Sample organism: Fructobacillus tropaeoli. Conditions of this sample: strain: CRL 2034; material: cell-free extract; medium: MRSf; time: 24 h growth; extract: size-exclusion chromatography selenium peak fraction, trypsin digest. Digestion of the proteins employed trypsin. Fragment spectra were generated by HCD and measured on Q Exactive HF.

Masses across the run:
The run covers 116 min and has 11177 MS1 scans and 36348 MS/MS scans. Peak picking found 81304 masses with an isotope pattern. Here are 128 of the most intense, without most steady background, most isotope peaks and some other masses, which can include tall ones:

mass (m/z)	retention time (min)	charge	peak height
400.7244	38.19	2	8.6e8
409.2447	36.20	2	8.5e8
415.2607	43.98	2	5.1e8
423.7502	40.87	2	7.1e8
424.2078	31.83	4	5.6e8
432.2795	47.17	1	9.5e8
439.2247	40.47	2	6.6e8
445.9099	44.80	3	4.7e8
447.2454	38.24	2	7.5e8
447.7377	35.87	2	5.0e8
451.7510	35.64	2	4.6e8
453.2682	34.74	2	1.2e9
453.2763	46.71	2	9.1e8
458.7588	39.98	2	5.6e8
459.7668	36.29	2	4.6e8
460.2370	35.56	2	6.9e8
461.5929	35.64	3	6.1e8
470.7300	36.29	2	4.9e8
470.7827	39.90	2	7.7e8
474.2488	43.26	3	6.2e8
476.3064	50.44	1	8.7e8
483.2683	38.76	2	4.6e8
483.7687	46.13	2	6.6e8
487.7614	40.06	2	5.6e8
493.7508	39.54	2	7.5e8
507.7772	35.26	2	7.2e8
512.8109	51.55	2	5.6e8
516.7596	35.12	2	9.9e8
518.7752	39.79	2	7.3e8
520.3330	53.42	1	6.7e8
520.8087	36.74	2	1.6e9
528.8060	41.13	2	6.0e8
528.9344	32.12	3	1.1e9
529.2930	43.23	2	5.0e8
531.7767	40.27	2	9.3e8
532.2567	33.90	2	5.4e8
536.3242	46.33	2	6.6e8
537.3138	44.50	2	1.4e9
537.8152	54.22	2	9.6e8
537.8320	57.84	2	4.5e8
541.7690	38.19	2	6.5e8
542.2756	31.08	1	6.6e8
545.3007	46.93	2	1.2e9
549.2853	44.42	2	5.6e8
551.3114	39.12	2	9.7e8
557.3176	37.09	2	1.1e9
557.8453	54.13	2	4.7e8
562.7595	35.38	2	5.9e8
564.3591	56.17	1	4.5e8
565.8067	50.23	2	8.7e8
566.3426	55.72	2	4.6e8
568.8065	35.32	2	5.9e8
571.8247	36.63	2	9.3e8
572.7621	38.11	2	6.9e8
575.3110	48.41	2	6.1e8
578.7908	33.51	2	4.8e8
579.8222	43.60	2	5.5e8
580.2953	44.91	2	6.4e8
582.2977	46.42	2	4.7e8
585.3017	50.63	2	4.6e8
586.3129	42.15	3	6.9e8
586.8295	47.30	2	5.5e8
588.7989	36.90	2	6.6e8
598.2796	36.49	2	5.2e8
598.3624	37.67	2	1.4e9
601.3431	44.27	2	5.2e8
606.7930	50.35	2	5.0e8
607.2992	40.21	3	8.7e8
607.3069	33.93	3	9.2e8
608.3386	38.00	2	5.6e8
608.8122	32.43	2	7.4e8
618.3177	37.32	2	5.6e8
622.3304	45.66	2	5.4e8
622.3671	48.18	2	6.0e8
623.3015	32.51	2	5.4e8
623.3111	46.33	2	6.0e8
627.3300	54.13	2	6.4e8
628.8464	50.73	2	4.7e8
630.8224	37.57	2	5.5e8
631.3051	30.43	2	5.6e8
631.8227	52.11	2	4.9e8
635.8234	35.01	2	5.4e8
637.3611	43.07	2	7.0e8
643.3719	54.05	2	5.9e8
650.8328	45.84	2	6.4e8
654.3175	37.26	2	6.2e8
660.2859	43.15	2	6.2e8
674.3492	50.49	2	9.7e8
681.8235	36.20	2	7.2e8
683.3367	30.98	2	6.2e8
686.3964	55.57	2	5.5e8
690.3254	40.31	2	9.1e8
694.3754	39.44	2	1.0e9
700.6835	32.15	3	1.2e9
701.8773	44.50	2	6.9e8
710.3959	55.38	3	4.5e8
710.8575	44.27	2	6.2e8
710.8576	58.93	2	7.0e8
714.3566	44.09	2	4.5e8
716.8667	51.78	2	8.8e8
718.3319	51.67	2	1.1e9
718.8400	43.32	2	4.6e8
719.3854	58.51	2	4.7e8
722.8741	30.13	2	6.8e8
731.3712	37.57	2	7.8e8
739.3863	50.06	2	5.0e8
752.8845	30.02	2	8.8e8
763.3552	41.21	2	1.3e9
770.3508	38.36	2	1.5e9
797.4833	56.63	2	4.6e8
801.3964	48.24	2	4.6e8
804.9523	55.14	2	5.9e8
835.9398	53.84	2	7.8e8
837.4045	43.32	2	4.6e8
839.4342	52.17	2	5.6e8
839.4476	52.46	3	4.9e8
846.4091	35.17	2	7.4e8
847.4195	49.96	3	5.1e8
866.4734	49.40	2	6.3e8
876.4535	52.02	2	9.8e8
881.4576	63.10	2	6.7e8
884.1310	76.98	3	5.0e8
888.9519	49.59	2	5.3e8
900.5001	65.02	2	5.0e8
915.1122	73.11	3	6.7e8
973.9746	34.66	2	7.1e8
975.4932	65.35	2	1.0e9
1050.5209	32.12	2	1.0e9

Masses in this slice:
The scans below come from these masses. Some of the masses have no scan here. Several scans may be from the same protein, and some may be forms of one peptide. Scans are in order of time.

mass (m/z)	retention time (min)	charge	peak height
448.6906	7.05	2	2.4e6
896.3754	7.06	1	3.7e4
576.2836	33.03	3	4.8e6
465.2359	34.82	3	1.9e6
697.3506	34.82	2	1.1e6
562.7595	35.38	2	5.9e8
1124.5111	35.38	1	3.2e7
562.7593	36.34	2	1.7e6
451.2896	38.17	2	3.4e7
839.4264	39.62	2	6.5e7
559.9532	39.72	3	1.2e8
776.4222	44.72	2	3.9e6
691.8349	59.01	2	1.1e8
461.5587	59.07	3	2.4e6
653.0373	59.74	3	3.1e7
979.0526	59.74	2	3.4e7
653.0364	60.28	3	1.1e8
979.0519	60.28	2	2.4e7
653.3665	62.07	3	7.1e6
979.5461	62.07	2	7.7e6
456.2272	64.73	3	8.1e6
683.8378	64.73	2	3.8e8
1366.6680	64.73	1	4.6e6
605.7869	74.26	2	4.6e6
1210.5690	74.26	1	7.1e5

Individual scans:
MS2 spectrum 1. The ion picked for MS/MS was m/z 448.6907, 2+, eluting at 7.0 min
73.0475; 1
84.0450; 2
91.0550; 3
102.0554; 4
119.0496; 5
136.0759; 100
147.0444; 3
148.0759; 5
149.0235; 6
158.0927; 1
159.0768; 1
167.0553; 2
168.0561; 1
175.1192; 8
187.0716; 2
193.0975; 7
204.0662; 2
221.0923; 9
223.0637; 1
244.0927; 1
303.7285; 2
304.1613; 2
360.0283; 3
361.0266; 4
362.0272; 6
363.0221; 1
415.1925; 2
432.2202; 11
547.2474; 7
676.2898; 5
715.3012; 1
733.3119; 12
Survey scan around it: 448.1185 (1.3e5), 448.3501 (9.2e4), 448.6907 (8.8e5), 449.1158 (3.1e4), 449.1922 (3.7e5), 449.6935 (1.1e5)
Proposed peptide: YGEDQER - 0.99
Source protein: Small ribosomal subunit protein uS8 (rpsH, A0A3F3HFK0)
Fragment annotation:
* 175.1192 = y1
* 304.1613 = y2
* 432.2202 = y3
* 547.2474 = y4
* 676.2898 = y5
* 733.3119 = y6
* 221.0923 = b2
* 158.0927 = y1-NH3
* 415.1925 = y3-NH3
* 715.3012 = y6-H2O
* 193.0975 = a2
* 159.0768 = int GE-CO
* 187.0716 = int GE
* 244.0927 = int DQ
* 84.0450 = immonium E-H2O
* 102.0554 = immonium E
* 136.0759 = immonium Y

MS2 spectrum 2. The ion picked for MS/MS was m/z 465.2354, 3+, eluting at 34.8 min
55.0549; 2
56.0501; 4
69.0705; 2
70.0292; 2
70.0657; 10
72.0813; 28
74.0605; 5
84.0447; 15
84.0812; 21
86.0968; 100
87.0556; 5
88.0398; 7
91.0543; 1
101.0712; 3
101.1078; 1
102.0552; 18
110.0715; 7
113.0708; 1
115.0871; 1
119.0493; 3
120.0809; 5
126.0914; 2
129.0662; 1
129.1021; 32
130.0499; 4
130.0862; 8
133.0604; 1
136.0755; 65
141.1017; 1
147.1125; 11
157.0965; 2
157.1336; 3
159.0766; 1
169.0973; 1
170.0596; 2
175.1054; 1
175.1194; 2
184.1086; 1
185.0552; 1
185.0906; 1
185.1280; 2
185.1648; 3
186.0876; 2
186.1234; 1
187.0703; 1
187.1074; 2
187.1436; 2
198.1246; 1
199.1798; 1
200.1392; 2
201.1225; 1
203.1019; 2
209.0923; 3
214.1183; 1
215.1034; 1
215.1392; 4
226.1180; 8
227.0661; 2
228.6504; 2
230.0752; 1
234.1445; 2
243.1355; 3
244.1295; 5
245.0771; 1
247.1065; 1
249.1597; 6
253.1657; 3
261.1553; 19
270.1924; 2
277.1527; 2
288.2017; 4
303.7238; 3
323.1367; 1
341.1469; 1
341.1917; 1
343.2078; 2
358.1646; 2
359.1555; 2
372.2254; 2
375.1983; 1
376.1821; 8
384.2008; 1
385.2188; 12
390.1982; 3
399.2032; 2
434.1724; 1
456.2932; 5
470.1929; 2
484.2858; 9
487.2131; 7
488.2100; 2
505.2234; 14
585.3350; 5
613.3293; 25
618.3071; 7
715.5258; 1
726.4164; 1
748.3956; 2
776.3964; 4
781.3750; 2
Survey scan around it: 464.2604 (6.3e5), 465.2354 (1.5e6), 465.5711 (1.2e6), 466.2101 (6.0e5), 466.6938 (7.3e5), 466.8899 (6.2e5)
Proposed peptide: IRDVEYLEDNK - 0.99
Source protein: Small ribosomal subunit protein uS8 (rpsH, A0A3F3HFK0)
Fragment annotation:
* 147.1125 = y1
* 74.0605 = y1++
* 261.1553 = y2
* 376.1821 = y3
* 505.2234 = y4
* 618.3071 = y5
* 781.3750 = y6
* 270.1924 = b2
* 385.2188 = b3
* 484.2858 = b4
* 613.3293 = b5
* 776.3964 = b6
* 129.1021 = y1-H2O
* 130.0862 = y1-NH3
* 244.1295 = y2-NH3
* 359.1555 = y3-NH3
* 487.2131 = y4-H2O
* 253.1657 = b2-NH3
* 184.1086 = b3-H2O++
* 456.2932 = a4
* 585.3350 = a5
* 748.3956 = a6
* 187.1074 = int DV-CO
* 215.1034 = int DV
* 215.1392 = int LE-CO
* 227.0661 = int ED-H2O
* 230.0752 = int DN
* 243.1355 = int LE
* 245.0771 = int ED
* 249.1597 = int YL-CO
* 277.1527 = int YL
* 72.0813 = immonium V
* 84.0447 = immonium E-H2O
* 84.0812 = immonium K-NH3
* 86.0968 = immonium L/I
* 87.0556 = immonium N
* 88.0398 = immonium D
* 101.1078 = immonium K
* 102.0552 = immonium E
* 136.0755 = immonium Y

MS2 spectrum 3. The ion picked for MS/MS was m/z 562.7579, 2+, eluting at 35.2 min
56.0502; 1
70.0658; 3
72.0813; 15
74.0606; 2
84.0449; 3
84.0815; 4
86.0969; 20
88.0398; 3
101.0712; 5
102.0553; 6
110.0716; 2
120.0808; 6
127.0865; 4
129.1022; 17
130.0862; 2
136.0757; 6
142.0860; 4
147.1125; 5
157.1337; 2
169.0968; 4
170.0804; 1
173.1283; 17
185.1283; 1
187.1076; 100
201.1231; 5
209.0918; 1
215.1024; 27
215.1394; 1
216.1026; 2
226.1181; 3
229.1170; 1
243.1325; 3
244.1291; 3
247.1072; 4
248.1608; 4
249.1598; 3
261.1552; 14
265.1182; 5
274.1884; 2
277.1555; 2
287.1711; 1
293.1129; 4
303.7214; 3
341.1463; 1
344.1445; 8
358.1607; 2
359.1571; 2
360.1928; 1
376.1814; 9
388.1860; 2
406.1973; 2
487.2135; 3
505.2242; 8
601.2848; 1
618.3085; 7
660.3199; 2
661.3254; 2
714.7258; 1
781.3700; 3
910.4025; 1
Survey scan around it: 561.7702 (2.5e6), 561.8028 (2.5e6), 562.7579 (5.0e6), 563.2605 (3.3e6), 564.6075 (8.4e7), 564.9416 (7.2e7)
Compared with scan 2, this peptide measures about 269.18 Da lighter. The peaks in common include scan 2's y1, y2, y3, y4, y5 and y6. Shifted by that mass: scan 2's b4 to 215.1024 (b2 here), b5 to 344.1445 (b3 here).
Proposed peptide: DVEYLEDNK - 0.99
Source protein: Small ribosomal subunit protein uS8 (rpsH, A0A3F3HFK0)
Fragment annotation:
* 147.1125 = y1
* 261.1552 = y2
* 376.1814 = y3
* 505.2242 = y4
* 618.3085 = y5
* 781.3700 = y6
* 215.1024 = b2
* 344.1445 = b3
* 129.1022 = y1-H2O
* 130.0862 = y1-NH3
* 244.1291 = y2-NH3
* 359.1571 = y3-NH3
* 487.2135 = y4-H2O
* 601.2848 = y5-NH3
* 88.0398 = a1
* 187.1076 = a2
* 201.1231 = int VE-CO
* 215.1394 = int LE-CO
* 229.1170 = int VE
* 243.1325 = int LE
* 249.1598 = int YL-CO
* 265.1182 = int EY-CO
* 277.1555 = int YL
* 293.1129 = int EY
* 358.1607 = int LED
* 388.1860 = int EYL-H2O
* 406.1973 = int EYL
* 72.0813 = immonium V
* 84.0449 = immonium E-H2O
* 84.0815 = immonium K-NH3
* 86.0969 = immonium L/I
* 102.0553 = immonium E
* 136.0757 = immonium Y

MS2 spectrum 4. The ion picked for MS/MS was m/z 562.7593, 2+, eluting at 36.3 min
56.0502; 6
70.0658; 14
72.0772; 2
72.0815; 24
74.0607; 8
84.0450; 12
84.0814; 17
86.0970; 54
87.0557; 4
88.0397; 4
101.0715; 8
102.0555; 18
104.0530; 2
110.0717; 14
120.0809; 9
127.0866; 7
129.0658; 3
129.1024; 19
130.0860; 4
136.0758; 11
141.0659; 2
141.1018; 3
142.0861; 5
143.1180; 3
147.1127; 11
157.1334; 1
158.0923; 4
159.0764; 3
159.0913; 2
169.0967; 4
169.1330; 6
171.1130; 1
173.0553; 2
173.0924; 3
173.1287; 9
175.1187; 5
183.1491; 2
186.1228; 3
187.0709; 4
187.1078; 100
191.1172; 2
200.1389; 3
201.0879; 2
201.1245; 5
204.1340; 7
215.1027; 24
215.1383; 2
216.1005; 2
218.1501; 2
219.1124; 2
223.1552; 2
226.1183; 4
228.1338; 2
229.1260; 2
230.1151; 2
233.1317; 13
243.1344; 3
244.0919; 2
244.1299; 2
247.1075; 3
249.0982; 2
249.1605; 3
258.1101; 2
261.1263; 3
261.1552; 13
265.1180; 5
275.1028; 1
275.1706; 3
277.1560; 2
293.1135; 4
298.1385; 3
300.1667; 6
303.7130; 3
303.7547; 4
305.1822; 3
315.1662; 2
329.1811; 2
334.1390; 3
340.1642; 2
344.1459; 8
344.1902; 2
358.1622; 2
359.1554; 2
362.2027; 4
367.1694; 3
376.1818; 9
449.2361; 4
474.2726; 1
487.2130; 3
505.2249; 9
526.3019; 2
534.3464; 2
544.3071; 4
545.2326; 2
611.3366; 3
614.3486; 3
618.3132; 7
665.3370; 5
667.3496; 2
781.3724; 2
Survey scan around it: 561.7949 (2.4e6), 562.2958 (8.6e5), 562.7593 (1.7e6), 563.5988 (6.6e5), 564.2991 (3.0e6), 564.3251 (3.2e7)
Same precursor as scan 3. The peaks in common include scan 3's b2, b3, y1, y2, y3, y4, y5 and y6.
Proposed peptide: DVEYLEDNK - 0.99
Source protein: Small ribosomal subunit protein uS8 (rpsH, A0A3F3HFK0)
Fragment annotation:
* 147.1127 = y1
* 261.1552 = y2
* 376.1818 = y3
* 505.2249 = y4
* 618.3132 = y5
* 781.3724 = y6
* 215.1027 = b2
* 344.1459 = b3
* 129.1024 = y1-H2O
* 130.0860 = y1-NH3
* 244.1299 = y2-NH3
* 359.1554 = y3-NH3
* 487.2130 = y4-H2O
* 88.0397 = a1
* 187.1078 = a2
* 215.1383 = int LE-CO
* 243.1344 = int LE
* 249.1605 = int YL-CO
* 265.1180 = int EY-CO
* 275.1028 = int EY-H2O
* 277.1560 = int YL
* 293.1135 = int EY
* 358.1622 = int LED
* 72.0815 = immonium V
* 84.0450 = immonium E-H2O
* 84.0814 = immonium K-NH3
* 86.0970 = immonium L/I
* 87.0557 = immonium N
* 102.0555 = immonium E
* 136.0758 = immonium Y

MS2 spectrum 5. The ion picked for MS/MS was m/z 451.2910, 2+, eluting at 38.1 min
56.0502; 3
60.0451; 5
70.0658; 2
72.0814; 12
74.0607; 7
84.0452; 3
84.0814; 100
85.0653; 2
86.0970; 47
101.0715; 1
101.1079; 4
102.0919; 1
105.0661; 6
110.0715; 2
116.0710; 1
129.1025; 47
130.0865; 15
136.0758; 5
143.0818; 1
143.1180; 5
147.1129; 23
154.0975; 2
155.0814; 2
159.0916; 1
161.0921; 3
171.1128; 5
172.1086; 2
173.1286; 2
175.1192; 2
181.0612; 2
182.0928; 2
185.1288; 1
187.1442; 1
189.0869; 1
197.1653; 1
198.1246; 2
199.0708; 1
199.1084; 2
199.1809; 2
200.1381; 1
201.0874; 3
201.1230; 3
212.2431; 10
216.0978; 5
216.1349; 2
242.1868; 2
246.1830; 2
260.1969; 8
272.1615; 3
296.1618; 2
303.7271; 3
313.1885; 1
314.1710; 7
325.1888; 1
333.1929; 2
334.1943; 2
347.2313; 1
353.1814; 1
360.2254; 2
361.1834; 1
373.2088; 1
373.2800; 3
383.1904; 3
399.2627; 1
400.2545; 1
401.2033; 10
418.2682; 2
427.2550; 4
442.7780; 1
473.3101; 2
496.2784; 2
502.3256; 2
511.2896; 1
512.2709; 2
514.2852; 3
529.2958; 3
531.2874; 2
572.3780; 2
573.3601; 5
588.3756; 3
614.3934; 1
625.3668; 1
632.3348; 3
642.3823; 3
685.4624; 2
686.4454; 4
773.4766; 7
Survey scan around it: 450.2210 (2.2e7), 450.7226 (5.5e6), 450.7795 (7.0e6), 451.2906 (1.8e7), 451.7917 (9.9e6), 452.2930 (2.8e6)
Proposed peptide: KSIAEILK - 0.99
Source protein: Small ribosomal subunit protein uS8 (rpsH, A0A3F3HFK0)
Fragment annotation:
* 147.1129 = y1
* 260.1969 = y2
* 373.2800 = y3
* 502.3256 = y4
* 573.3601 = y5
* 686.4454 = y6
* 773.4766 = y7
* 216.1349 = b2
* 400.2545 = b4
* 529.2958 = b5
* 642.3823 = b6
* 129.1025 = y1-H2O
* 130.0865 = y1-NH3
* 242.1868 = y2-H2O
* 198.1246 = b2-H2O
* 199.1084 = b2-NH3
* 511.2896 = b5-H2O
* 512.2709 = b5-NH3
* 101.1079 = a1
* 442.7780 = precursor-NH3++
* 272.1615 = int SIA
* 296.1618 = int IAE-H2O
* 314.1710 = int IAE
* 401.2033 = int SIAE
* 427.2550 = int IAEI
* 60.0451 = immonium S
* 84.0452 = immonium E-H2O
* 84.0814 = immonium K-NH3
* 86.0970 = immonium L/I

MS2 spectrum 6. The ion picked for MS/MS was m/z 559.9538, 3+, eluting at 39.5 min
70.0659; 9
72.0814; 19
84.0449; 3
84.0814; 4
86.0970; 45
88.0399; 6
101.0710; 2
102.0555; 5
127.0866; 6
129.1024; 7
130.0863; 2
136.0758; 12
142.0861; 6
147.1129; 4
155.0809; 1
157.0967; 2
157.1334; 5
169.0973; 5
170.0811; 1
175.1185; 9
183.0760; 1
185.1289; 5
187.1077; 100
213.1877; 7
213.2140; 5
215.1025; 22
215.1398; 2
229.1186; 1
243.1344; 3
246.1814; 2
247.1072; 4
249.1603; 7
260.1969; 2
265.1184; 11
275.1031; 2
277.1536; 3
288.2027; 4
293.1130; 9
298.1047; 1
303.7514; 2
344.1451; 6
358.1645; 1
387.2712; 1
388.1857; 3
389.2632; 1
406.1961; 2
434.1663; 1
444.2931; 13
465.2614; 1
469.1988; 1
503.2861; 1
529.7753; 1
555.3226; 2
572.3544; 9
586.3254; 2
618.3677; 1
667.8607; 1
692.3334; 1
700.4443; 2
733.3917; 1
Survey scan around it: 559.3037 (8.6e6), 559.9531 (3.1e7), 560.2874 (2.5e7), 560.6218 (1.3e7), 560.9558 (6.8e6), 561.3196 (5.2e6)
Compared with scan 4, the neutral mass is about 553.34 Da heavier. The peaks in common include scan 4's b2 and b3. Shifted by that mass: that scan's y1 to 700.4443 (y6 here).
Proposed peptide: DVEYLEDNKQGVIR - 0.99
Source protein: Small ribosomal subunit protein uS8 (rpsH, A0A3F3HFK0)
Fragment annotation:
* 175.1185 = y1
* 288.2027 = y2
* 387.2712 = y3
* 444.2931 = y4
* 572.3544 = y5
* 700.4443 = y6
* 465.2614 = y8++
* 586.3254 = y10++
* 667.8607 = y11++
* 215.1025 = b2
* 344.1451 = b3
* 555.3226 = y5-NH3
* 88.0399 = a1
* 187.1077 = a2
* 129.1024 = int GV-CO
* 157.0967 = int GV
* 215.1398 = int LE-CO
* 229.1186 = int VE
* 243.1344 = int LE
* 249.1603 = int YL-CO
* 265.1184 = int EY-CO
* 275.1031 = int EY-H2O
* 277.1536 = int YL
* 293.1130 = int EY
* 388.1857 = int EYL-H2O
* 406.1961 = int EYL
* 72.0814 = immonium V
* 84.0449 = immonium E-H2O
* 84.0814 = immonium K-NH3
* 86.0970 = immonium L/I
* 101.0710 = immonium Q
* 102.0555 = immonium E
* 136.0758 = immonium Y

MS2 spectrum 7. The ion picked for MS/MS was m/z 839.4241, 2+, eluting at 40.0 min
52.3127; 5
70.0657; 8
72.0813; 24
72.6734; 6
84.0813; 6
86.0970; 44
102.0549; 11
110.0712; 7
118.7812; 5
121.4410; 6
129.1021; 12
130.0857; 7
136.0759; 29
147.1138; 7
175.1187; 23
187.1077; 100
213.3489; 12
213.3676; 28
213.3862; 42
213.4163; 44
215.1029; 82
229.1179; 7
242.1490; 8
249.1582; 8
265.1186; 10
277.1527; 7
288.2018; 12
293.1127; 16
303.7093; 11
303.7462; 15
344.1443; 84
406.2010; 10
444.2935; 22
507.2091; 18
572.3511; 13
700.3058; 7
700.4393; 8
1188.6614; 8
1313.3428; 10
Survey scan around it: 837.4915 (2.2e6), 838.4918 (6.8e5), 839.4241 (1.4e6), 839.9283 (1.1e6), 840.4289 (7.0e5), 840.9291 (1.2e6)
Same neutral mass as scan 6, in a different charge state and at about the same time. Recurring here: that scan's b2, b3, y1, y2, y4, y5 and y6.
Proposed peptide: DVEYLEDNKQGVIR - 0.99
Source protein: Small ribosomal subunit protein uS8 (rpsH, A0A3F3HFK0)
Fragment annotation:
* 175.1187 = y1
* 288.2018 = y2
* 444.2935 = y4
* 572.3511 = y5
* 700.4393 = y6
* 215.1029 = b2
* 344.1443 = b3
* 507.2091 = b4
* 187.1077 = a2
* 229.1179 = int VE
* 249.1582 = int YL-CO
* 265.1186 = int EY-CO
* 277.1527 = int YL
* 293.1127 = int EY
* 72.0813 = immonium V
* 84.0813 = immonium K-NH3
* 86.0970 = immonium L/I
* 102.0549 = immonium E
* 136.0759 = immonium Y

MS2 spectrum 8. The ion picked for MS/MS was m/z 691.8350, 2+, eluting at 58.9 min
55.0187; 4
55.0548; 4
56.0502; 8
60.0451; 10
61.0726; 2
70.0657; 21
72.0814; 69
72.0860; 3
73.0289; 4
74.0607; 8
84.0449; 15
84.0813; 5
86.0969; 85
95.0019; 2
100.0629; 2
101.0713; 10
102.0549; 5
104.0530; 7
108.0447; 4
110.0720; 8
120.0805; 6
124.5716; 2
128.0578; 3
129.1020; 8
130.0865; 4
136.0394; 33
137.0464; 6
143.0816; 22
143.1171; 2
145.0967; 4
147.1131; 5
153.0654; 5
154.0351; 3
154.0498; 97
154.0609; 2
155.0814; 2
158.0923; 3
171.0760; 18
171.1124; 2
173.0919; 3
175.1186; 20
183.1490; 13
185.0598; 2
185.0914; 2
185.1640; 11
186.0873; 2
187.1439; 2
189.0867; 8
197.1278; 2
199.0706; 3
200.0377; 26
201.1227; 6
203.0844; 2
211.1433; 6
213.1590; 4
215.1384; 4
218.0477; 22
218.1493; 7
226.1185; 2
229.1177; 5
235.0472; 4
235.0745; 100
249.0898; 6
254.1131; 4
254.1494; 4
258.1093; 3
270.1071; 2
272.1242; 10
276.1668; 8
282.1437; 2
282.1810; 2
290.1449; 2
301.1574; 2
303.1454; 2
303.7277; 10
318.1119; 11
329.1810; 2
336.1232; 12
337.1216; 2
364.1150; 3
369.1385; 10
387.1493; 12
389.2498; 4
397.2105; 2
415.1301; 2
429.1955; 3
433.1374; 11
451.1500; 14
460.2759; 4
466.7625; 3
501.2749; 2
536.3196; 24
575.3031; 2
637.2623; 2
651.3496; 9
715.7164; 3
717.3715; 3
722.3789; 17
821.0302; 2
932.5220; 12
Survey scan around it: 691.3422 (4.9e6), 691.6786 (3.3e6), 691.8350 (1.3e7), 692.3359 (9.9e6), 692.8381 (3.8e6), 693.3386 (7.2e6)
Proposed peptide: SM[Oxidation]TDPIADFLTR - 0.99
Source protein: Small ribosomal subunit protein uS8 (rpsH, A0A3F3HFK0)
Fragment annotation:
* 175.1186 = y1
* 276.1668 = y2
* 389.2498 = y3
* 536.3196 = y4
* 651.3496 = y5
* 722.3789 = y6
* 932.5220 = y8
* 466.7625 = y8++
* 235.0745 = b2
* 336.1232 = b3
* 451.1500 = b4
* 158.0923 = y1-NH3
* 171.0760 = b2-CH4SO
* 272.1242 = b3-CH4SO
* 318.1119 = b3-H2O
* 387.1493 = b4-CH4SO
* 433.1374 = b4-H2O
* 60.0451 = a1
* 282.1810 = int PIA
* 364.1150 = int M[Oxidation]TD
* 397.2105 = int DPIA
* 70.0657 = immonium P
* 74.0607 = immonium T
* 86.0969 = immonium L/I
* 104.0530 = immonium M
* 120.0805 = immonium F

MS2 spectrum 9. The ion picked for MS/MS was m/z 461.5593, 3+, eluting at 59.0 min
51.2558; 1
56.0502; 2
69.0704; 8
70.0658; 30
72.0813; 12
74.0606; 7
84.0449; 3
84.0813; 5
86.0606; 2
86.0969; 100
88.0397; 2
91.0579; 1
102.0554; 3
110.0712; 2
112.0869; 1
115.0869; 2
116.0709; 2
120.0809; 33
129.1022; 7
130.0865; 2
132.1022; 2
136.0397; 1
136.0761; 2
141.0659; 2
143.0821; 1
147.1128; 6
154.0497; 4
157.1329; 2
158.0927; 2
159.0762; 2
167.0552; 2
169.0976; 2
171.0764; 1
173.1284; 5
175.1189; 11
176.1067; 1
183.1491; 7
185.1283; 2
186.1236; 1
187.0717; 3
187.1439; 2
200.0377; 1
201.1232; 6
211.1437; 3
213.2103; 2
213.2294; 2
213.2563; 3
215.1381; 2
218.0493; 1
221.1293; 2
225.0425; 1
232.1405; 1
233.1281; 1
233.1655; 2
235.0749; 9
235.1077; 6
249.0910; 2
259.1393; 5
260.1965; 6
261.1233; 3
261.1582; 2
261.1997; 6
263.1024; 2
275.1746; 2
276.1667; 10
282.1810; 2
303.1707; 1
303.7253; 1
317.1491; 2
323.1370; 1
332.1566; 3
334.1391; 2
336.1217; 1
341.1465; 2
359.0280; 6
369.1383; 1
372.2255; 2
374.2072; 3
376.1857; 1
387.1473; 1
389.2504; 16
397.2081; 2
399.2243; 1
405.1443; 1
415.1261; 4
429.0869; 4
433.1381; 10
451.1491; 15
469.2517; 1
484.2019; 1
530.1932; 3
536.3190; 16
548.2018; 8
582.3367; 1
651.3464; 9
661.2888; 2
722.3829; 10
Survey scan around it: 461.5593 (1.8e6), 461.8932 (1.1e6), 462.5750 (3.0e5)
Same neutral mass as scan 8, at another charge and at about the same time. Recurring here: scan 8's b3, b4, y1, y2, y3, y4, y5 and y6.
Proposed peptide: SM[Oxidation]TDPIADFLTR - 0.99
Source protein: Small ribosomal subunit protein uS8 (rpsH, A0A3F3HFK0)
Fragment annotation:
* 175.1189 = y1
* 276.1667 = y2
* 389.2504 = y3
* 536.3190 = y4
* 651.3464 = y5
* 722.3829 = y6
* 235.0749 = b2
* 336.1217 = b3
* 451.1491 = b4
* 548.2018 = b5
* 661.2888 = b6
* 158.0927 = y1-NH3
* 259.1393 = y2-NH3
* 372.2255 = y3-NH3
* 186.1236 = y3-H2O++
* 171.0764 = b2-CH4SO
* 433.1381 = b4-H2O
* 484.2019 = b5-CH4SO
* 530.1932 = b5-H2O
* 157.1329 = int IA-CO
* 159.0762 = int AD-CO
* 183.1491 = int PI-CO
* 185.1283 = int IA
* 187.0717 = int AD
* 187.1439 = int LT-CO
* 211.1437 = int PI
* 215.1381 = int LT
* 233.1655 = int FL-CO
* 235.1077 = int DF-CO
* 249.0910 = int M[Oxidation]T
* 261.1582 = int FL
* 263.1024 = int DF
* 282.1810 = int PIA
* 334.1391 = int ADF
* 376.1857 = int DFL
* 397.2081 = int DPIA
* 70.0658 = immonium P
* 74.0606 = immonium T
* 86.0969 = immonium L/I
* 88.0397 = immonium D
* 112.0869 = immonium R-NH3
* 120.0809 = immonium F

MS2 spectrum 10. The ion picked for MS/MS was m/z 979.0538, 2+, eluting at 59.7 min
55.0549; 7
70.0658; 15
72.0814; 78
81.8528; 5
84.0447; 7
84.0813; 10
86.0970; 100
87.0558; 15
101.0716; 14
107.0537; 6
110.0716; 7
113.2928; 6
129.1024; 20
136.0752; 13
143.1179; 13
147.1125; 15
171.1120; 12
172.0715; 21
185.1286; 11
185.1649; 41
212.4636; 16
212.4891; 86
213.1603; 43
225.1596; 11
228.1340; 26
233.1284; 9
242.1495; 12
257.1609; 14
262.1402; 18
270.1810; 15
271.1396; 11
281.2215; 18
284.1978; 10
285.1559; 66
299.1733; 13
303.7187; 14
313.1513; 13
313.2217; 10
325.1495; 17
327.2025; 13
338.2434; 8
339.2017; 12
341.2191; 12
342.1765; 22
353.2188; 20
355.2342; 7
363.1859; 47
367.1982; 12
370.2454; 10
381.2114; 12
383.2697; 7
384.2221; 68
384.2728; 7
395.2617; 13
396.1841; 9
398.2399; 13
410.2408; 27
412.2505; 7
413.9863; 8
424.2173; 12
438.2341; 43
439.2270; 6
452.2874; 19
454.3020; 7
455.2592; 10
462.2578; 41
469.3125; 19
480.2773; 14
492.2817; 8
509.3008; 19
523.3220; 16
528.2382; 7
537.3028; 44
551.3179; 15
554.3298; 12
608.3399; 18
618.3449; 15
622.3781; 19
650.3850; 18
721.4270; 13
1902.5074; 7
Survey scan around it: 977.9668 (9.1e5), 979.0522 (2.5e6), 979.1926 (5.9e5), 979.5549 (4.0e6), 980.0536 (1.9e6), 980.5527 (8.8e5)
Proposed peptide: VLNGLGIAIVSTSNGVVTDK - 0.90
Source protein: Small ribosomal subunit protein uS8 (rpsH, A0A3F3HFK0)
Fragment annotation:
* 147.1125 = y1
* 262.1402 = y2
* 363.1859 = y3
* 462.2578 = y4
* 618.3449 = y6
* 213.1603 = b2
* 327.2025 = b3
* 384.2221 = b4
* 554.3298 = b6
* 129.1024 = y1-H2O
* 367.1982 = b4-NH3
* 480.2773 = b5-NH3
* 537.3028 = b6-NH3
* 650.3850 = b7-NH3
* 721.4270 = b8-NH3
* 185.1649 = a2
* 228.1340 = int GLG
* 242.1495 = int GIA
* 271.1396 = int NGV
* 284.1978 = int LGI
* 285.1559 = int LNG
* 341.2191 = int GLGI
* 342.1765 = int NGLG
* 355.2342 = int LGIA
* 398.2399 = int LNGL
* 72.0814 = immonium V
* 84.0813 = immonium K-NH3
* 86.0970 = immonium L/I
* 87.0558 = immonium N

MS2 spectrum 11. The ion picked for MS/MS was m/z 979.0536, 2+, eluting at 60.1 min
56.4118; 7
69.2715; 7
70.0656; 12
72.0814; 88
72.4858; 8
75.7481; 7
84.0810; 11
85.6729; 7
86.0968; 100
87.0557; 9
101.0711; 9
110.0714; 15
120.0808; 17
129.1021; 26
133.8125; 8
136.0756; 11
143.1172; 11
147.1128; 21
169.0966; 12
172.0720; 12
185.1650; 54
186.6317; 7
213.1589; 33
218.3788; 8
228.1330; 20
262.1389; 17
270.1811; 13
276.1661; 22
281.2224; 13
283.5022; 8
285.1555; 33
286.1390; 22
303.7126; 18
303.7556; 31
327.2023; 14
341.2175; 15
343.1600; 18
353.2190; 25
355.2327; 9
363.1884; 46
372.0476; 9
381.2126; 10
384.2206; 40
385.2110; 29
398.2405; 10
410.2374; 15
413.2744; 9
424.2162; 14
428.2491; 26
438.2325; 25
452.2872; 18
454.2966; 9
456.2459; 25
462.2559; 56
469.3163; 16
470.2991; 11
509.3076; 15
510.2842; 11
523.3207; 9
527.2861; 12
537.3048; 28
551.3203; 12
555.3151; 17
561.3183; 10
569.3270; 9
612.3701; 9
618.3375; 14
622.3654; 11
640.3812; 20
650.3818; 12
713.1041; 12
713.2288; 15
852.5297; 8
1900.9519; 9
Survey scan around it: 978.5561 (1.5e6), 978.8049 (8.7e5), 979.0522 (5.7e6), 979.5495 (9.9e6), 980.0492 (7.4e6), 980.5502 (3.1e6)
Same precursor as scan 10 and at about the same time. The peaks in common include that scan's b2, b3, b4, y1, y2, y3, y4 and y6.
Proposed peptide: VLNGLGIAIVSTSNGVVTDK - 0.90
Source protein: Small ribosomal subunit protein uS8 (rpsH, A0A3F3HFK0)
Fragment annotation:
* 147.1128 = y1
* 262.1389 = y2
* 363.1884 = y3
* 462.2559 = y4
* 561.3183 = y5
* 618.3375 = y6
* 213.1589 = b2
* 327.2023 = b3
* 384.2206 = b4
* 129.1021 = y1-H2O
* 537.3048 = b6-NH3
* 650.3818 = b7-NH3
* 185.1650 = a2
* 228.1330 = int GLG
* 285.1555 = int LNG
* 341.2175 = int GLGI
* 355.2327 = int LGIA
* 398.2405 = int LNGL
* 72.0814 = immonium V
* 84.0810 = immonium K-NH3
* 86.0968 = immonium L/I
* 87.0557 = immonium N

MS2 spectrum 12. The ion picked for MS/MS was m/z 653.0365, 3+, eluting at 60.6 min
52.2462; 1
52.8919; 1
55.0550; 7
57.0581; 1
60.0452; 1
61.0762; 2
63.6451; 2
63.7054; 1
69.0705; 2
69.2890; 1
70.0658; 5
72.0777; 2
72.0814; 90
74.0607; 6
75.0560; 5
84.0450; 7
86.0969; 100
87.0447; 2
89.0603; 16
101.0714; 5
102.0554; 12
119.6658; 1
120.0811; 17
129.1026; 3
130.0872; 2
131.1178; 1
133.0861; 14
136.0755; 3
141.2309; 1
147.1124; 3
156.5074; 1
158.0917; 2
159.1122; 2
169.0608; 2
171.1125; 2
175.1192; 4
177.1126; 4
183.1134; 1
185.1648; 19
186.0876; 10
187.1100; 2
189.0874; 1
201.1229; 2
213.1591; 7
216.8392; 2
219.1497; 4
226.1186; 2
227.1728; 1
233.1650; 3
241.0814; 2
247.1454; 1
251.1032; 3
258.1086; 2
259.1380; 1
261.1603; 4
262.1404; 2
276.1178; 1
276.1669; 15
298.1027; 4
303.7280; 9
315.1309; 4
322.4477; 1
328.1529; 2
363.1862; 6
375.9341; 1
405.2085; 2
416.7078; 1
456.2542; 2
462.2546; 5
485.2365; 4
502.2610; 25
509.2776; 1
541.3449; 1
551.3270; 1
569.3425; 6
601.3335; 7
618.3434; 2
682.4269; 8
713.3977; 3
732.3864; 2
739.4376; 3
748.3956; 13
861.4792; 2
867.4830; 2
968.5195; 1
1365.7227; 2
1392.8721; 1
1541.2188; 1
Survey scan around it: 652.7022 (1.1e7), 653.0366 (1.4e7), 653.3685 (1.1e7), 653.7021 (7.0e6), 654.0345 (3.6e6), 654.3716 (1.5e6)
Proposed peptide: RLGELLGQEVIFVPETR at M+1 - 0.90
Source protein: Phosphoglycerate kinase (pgk, A0A3F3H4C0)
Fragment annotation:
* 175.1192 = y1
* 276.1669 = y2
* 405.2085 = y3
* 502.2610 = y4
* 601.3335 = y5
* 748.3956 = y6
* 861.4792 = y7
* 456.2542 = b4
* 569.3425 = b5
* 682.4269 = b6
* 739.4376 = b7
* 158.0917 = y1-NH3
* 259.1380 = y2-NH3
* 485.2365 = y4-NH3
* 551.3270 = b5-H2O
* 541.3449 = a5
* 171.1125 = int LG
* 185.1648 = int VI-CO
* 186.0876 = int GQ
* 213.1591 = int VI
* 219.1497 = int FV-CO
* 227.1728 = int LL
* 233.1650 = int IF-CO
* 247.1454 = int FV
* 258.1086 = int QE
* 261.1603 = int IF
* 315.1309 = int GQE
* 70.0658 = immonium P
* 72.0814 = immonium V
* 74.0607 = immonium T
* 84.0450 = immonium E-H2O
* 86.0969 = immonium L/I
* 101.0714 = immonium Q
* 102.0554 = immonium E
* 120.0811 = immonium F

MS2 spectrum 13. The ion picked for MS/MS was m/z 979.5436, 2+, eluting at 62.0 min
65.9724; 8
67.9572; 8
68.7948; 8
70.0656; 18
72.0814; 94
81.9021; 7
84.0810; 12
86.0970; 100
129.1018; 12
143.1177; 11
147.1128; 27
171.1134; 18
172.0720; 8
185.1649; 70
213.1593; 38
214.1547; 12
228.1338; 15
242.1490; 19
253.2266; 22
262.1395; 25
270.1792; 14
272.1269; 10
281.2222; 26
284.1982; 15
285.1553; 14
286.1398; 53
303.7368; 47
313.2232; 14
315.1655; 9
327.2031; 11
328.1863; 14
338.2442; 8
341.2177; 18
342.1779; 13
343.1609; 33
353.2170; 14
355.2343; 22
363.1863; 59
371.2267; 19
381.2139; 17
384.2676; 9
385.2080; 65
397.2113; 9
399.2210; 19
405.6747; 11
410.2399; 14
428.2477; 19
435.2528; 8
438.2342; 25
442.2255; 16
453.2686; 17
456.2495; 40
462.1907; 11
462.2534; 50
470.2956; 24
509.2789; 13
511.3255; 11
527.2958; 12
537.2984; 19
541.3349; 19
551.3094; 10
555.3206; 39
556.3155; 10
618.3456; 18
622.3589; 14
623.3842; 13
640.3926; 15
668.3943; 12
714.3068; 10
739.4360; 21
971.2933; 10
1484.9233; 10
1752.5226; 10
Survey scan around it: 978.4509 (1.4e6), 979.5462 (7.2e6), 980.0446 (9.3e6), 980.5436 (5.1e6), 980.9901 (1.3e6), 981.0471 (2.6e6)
Relative to scan 10, this peptide measures about 0.98 Da heavier. Recurring here: that scan's b2, y1, y2, y3, y4 and y6. Moved by the same mass: that scan's b3 to 328.1863, b4 to 385.2080.
Proposed peptide: VLN[Deamidated]GLGIAIVSTSNGVVTDK - 0.98
Source protein: Small ribosomal subunit protein uS8 (rpsH, A0A3F3HFK0)
Fragment annotation:
* 147.1128 = y1
* 262.1395 = y2
* 363.1863 = y3
* 462.2534 = y4
* 618.3456 = y6
* 213.1593 = b2
* 328.1863 = b3
* 385.2080 = b4
* 668.3943 = b7
* 739.4360 = b8
* 129.1018 = y1-H2O
* 537.2984 = b6-H2O
* 185.1649 = a2
* 143.1177 = int GL-CO
* 171.1134 = int GL
* 172.0720 = int NG
* 228.1338 = int GLG
* 242.1490 = int GIA
* 284.1982 = int LGI
* 286.1398 = int LN[Deamidated]G
* 341.2177 = int GLGI
* 343.1609 = int N[Deamidated]GLG
* 355.2343 = int LGIA
* 371.2267 = int AIVS
* 399.2210 = int LN[Deamidated]GL
* 72.0814 = immonium V
* 84.0810 = immonium K-NH3
* 86.0970 = immonium L/I

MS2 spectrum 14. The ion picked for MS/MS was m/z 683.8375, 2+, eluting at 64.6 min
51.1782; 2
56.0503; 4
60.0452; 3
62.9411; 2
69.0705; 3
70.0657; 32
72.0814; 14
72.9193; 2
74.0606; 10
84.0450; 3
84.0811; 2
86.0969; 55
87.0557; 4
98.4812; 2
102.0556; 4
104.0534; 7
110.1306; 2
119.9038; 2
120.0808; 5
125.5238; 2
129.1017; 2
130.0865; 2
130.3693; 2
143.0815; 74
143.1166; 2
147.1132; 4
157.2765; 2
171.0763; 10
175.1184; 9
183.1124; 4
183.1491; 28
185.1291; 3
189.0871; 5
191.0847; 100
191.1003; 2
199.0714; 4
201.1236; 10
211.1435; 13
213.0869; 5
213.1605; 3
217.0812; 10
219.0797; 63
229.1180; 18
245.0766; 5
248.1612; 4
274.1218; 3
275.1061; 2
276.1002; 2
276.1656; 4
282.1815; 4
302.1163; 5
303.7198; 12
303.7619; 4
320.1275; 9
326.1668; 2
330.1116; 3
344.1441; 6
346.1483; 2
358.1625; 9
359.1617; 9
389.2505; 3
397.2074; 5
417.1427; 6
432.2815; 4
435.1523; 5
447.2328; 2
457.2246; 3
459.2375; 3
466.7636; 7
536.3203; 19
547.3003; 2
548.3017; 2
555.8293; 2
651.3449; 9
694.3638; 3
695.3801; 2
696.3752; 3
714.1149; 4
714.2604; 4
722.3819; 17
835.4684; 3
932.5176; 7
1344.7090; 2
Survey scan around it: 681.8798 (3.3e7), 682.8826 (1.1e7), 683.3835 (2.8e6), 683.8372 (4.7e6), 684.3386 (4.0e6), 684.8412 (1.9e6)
Compared with scan 8, this peptide measures about 16.00 Da lighter. Recurring here: that scan's y1, y2, y3, y4, y5, y6, y8 and y8++. Moved by the same mass: scan 8's b2 to 219.0797, b3 to 320.1275, b4 to 435.1523.
Proposed peptide: SMTDPIADFLTR - 0.99
Source protein: Small ribosomal subunit protein uS8 (rpsH, A0A3F3HFK0)
Fragment annotation:
* 175.1184 = y1
* 276.1656 = y2
* 389.2505 = y3
* 536.3203 = y4
* 651.3449 = y5
* 722.3819 = y6
* 835.4684 = y7
* 932.5176 = y8
* 466.7636 = y8++
* 219.0797 = b2
* 320.1275 = b3
* 435.1523 = b4
* 302.1163 = b3-H2O
* 417.1427 = b4-H2O
* 60.0452 = a1
* 191.0847 = a2
* 183.1491 = int PI-CO
* 185.1291 = int IA
* 189.0871 = int TD-CO
* 199.0714 = int TD-H2O
* 211.1435 = int PI
* 213.0869 = int DP
* 217.0812 = int TD
* 282.1815 = int PIA
* 397.2074 = int DPIA
* 70.0657 = immonium P
* 74.0606 = immonium T
* 86.0969 = immonium L/I
* 104.0534 = immonium M
* 120.0808 = immonium F

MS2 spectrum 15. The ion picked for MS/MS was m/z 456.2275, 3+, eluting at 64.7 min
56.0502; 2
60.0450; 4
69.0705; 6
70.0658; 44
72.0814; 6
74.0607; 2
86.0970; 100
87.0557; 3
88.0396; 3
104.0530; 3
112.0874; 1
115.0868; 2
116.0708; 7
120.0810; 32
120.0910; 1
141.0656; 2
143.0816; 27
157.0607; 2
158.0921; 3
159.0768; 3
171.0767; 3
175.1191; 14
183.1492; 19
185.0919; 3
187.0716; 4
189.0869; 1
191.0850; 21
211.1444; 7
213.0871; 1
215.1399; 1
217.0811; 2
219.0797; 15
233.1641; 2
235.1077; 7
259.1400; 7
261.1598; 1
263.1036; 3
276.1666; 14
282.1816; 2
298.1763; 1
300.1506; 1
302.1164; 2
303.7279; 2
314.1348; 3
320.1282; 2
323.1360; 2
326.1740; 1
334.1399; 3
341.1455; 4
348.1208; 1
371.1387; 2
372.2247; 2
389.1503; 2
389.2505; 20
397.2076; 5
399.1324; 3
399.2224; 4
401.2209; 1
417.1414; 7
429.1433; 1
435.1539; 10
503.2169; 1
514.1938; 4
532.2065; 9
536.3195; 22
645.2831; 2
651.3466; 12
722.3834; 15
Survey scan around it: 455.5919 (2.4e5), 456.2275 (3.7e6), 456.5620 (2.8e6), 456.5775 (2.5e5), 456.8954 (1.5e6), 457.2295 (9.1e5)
Same neutral mass as scan 14, at another charge and at about the same time. Recurring here: scan 14's b3, b4, y1, y2, y3, y4, y5 and y6.
Proposed peptide: SMTDPIADFLTR - 0.99
Source protein: Small ribosomal subunit protein uS8 (rpsH, A0A3F3HFK0)
Fragment annotation:
* 175.1191 = y1
* 276.1666 = y2
* 389.2505 = y3
* 536.3195 = y4
* 651.3466 = y5
* 326.1740 = y5++
* 722.3834 = y6
* 219.0797 = b2
* 320.1282 = b3
* 435.1539 = b4
* 532.2065 = b5
* 158.0921 = y1-NH3
* 259.1400 = y2-NH3
* 372.2247 = y3-NH3
* 302.1164 = b3-H2O
* 417.1414 = b4-H2O
* 514.1938 = b5-H2O
* 60.0450 = a1
* 191.0850 = a2
* 159.0768 = int AD-CO
* 183.1492 = int PI-CO
* 185.0919 = int DP-CO
* 187.0716 = int AD
* 189.0869 = int TD-CO
* 211.1444 = int PI
* 213.0871 = int DP
* 215.1399 = int LT
* 217.0811 = int TD
* 233.1641 = int FL-CO
* 235.1077 = int DF-CO
* 261.1598 = int FL
* 263.1036 = int DF
* 282.1816 = int PIA
* 314.1348 = int TDP
* 334.1399 = int ADF
* 348.1208 = int MTD
* 397.2076 = int DPIA
* 70.0658 = immonium P
* 74.0607 = immonium T
* 86.0970 = immonium L/I
* 88.0396 = immonium D
* 104.0530 = immonium M
* 112.0874 = immonium R-NH3
* 120.0810 = immonium F

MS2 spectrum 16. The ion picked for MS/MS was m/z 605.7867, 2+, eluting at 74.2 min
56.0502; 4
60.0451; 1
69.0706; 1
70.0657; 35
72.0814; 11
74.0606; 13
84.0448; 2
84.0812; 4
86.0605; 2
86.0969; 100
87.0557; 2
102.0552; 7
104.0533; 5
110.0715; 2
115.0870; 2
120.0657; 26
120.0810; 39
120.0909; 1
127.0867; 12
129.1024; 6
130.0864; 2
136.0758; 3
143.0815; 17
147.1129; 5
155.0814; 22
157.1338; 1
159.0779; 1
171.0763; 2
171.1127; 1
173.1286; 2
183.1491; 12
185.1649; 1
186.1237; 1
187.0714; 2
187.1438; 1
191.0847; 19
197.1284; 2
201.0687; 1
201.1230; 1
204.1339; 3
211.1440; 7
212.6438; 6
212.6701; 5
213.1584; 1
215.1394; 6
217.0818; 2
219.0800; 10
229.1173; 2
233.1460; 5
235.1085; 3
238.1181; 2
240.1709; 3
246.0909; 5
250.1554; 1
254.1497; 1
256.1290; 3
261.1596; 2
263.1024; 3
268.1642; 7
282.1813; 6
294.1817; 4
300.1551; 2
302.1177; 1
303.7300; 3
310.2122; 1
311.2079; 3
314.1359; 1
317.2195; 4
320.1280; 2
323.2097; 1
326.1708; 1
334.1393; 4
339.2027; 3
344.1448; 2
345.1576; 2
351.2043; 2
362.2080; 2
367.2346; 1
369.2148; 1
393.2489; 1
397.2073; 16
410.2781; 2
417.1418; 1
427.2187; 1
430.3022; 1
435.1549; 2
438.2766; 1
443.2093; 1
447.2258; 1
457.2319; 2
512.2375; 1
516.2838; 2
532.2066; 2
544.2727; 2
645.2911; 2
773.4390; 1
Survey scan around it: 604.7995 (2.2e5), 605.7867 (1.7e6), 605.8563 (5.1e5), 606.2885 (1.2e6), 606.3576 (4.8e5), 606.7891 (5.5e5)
Relative to scan 14, this peptide measures about 156.10 Da lighter. Recurring here: scan 14's b2, b3 and b4. Shifted by that mass: that scan's y2 to 120.0657 (y1 here).
Proposed peptide: SMTDPIADFLT - 0.85
Source protein: Small ribosomal subunit protein uS8 (rpsH, A0A3F3HFK0)
Fragment annotation:
* 120.0657 = y1
* 219.0800 = b2
* 320.1280 = b3
* 435.1549 = b4
* 532.2066 = b5
* 645.2911 = b6
* 102.0552 = y1-H2O
* 215.1394 = y2-H2O
* 362.2080 = y3-H2O
* 201.0687 = b2-H2O
* 302.1177 = b3-H2O
* 417.1418 = b4-H2O
* 60.0451 = a1
* 191.0847 = a2
* 159.0779 = int AD-CO
* 183.1491 = int PI-CO
* 187.0714 = int AD
* 211.1440 = int PI
* 217.0818 = int TD
* 235.1085 = int DF-CO
* 261.1596 = int FL
* 263.1024 = int DF
* 282.1813 = int PIA
* 300.1551 = int IAD
* 314.1359 = int TDP
* 326.1708 = int DPI
* 334.1393 = int ADF
* 397.2073 = int DPIA
* 427.2187 = int TDPI
* 447.2258 = int IADF
* 70.0657 = immonium P
* 74.0606 = immonium T
* 86.0969 = immonium L/I
* 104.0533 = immonium M
* 120.0810 = immonium F

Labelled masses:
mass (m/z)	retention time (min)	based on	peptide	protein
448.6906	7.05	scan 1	YGEDQER	rpsH
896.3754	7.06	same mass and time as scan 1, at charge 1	YGEDQER	rpsH
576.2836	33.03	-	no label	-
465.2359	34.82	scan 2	IRDVEYLEDNK	rpsH
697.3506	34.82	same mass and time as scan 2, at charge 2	IRDVEYLEDNK	rpsH
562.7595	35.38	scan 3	DVEYLEDNK	rpsH
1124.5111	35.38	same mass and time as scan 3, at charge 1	DVEYLEDNK	rpsH
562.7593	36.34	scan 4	DVEYLEDNK	rpsH
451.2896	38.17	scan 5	KSIAEILK	rpsH
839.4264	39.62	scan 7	DVEYLEDNKQGVIR	rpsH
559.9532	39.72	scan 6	DVEYLEDNKQGVIR	rpsH
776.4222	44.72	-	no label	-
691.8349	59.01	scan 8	SM[Oxidation]TDPIADFLTR	rpsH
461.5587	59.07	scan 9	SM[Oxidation]TDPIADFLTR	rpsH
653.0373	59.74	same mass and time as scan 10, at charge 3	VLNGLGIAIVSTSNGVVTDK	rpsH
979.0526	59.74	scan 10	VLNGLGIAIVSTSNGVVTDK	rpsH
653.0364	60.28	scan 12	RLGELLGQEVIFVPETR at M+1	pgk
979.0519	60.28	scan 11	VLNGLGIAIVSTSNGVVTDK	rpsH
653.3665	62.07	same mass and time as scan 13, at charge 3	VLN[Deamidated]GLGIAIVSTSNGVVTDK	rpsH
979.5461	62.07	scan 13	VLN[Deamidated]GLGIAIVSTSNGVVTDK	rpsH
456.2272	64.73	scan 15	SMTDPIADFLTR	rpsH
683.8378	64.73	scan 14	SMTDPIADFLTR	rpsH
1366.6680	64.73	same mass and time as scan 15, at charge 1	SMTDPIADFLTR	rpsH
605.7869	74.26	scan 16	SMTDPIADFLT	rpsH
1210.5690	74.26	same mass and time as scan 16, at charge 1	SMTDPIADFLT	rpsH

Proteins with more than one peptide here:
- Scans 1, 2, 3, 4, 5, 6, 7, 8, 9, 10, 11, 13, 14, 15 and 16: 8 peptides of Small ribosomal subunit protein uS8 (rpsH, A0A3F3HFK0). These scans cover residues 2-13, 34-41, 46-61, 66-72 and 97-116 of its 132 residues.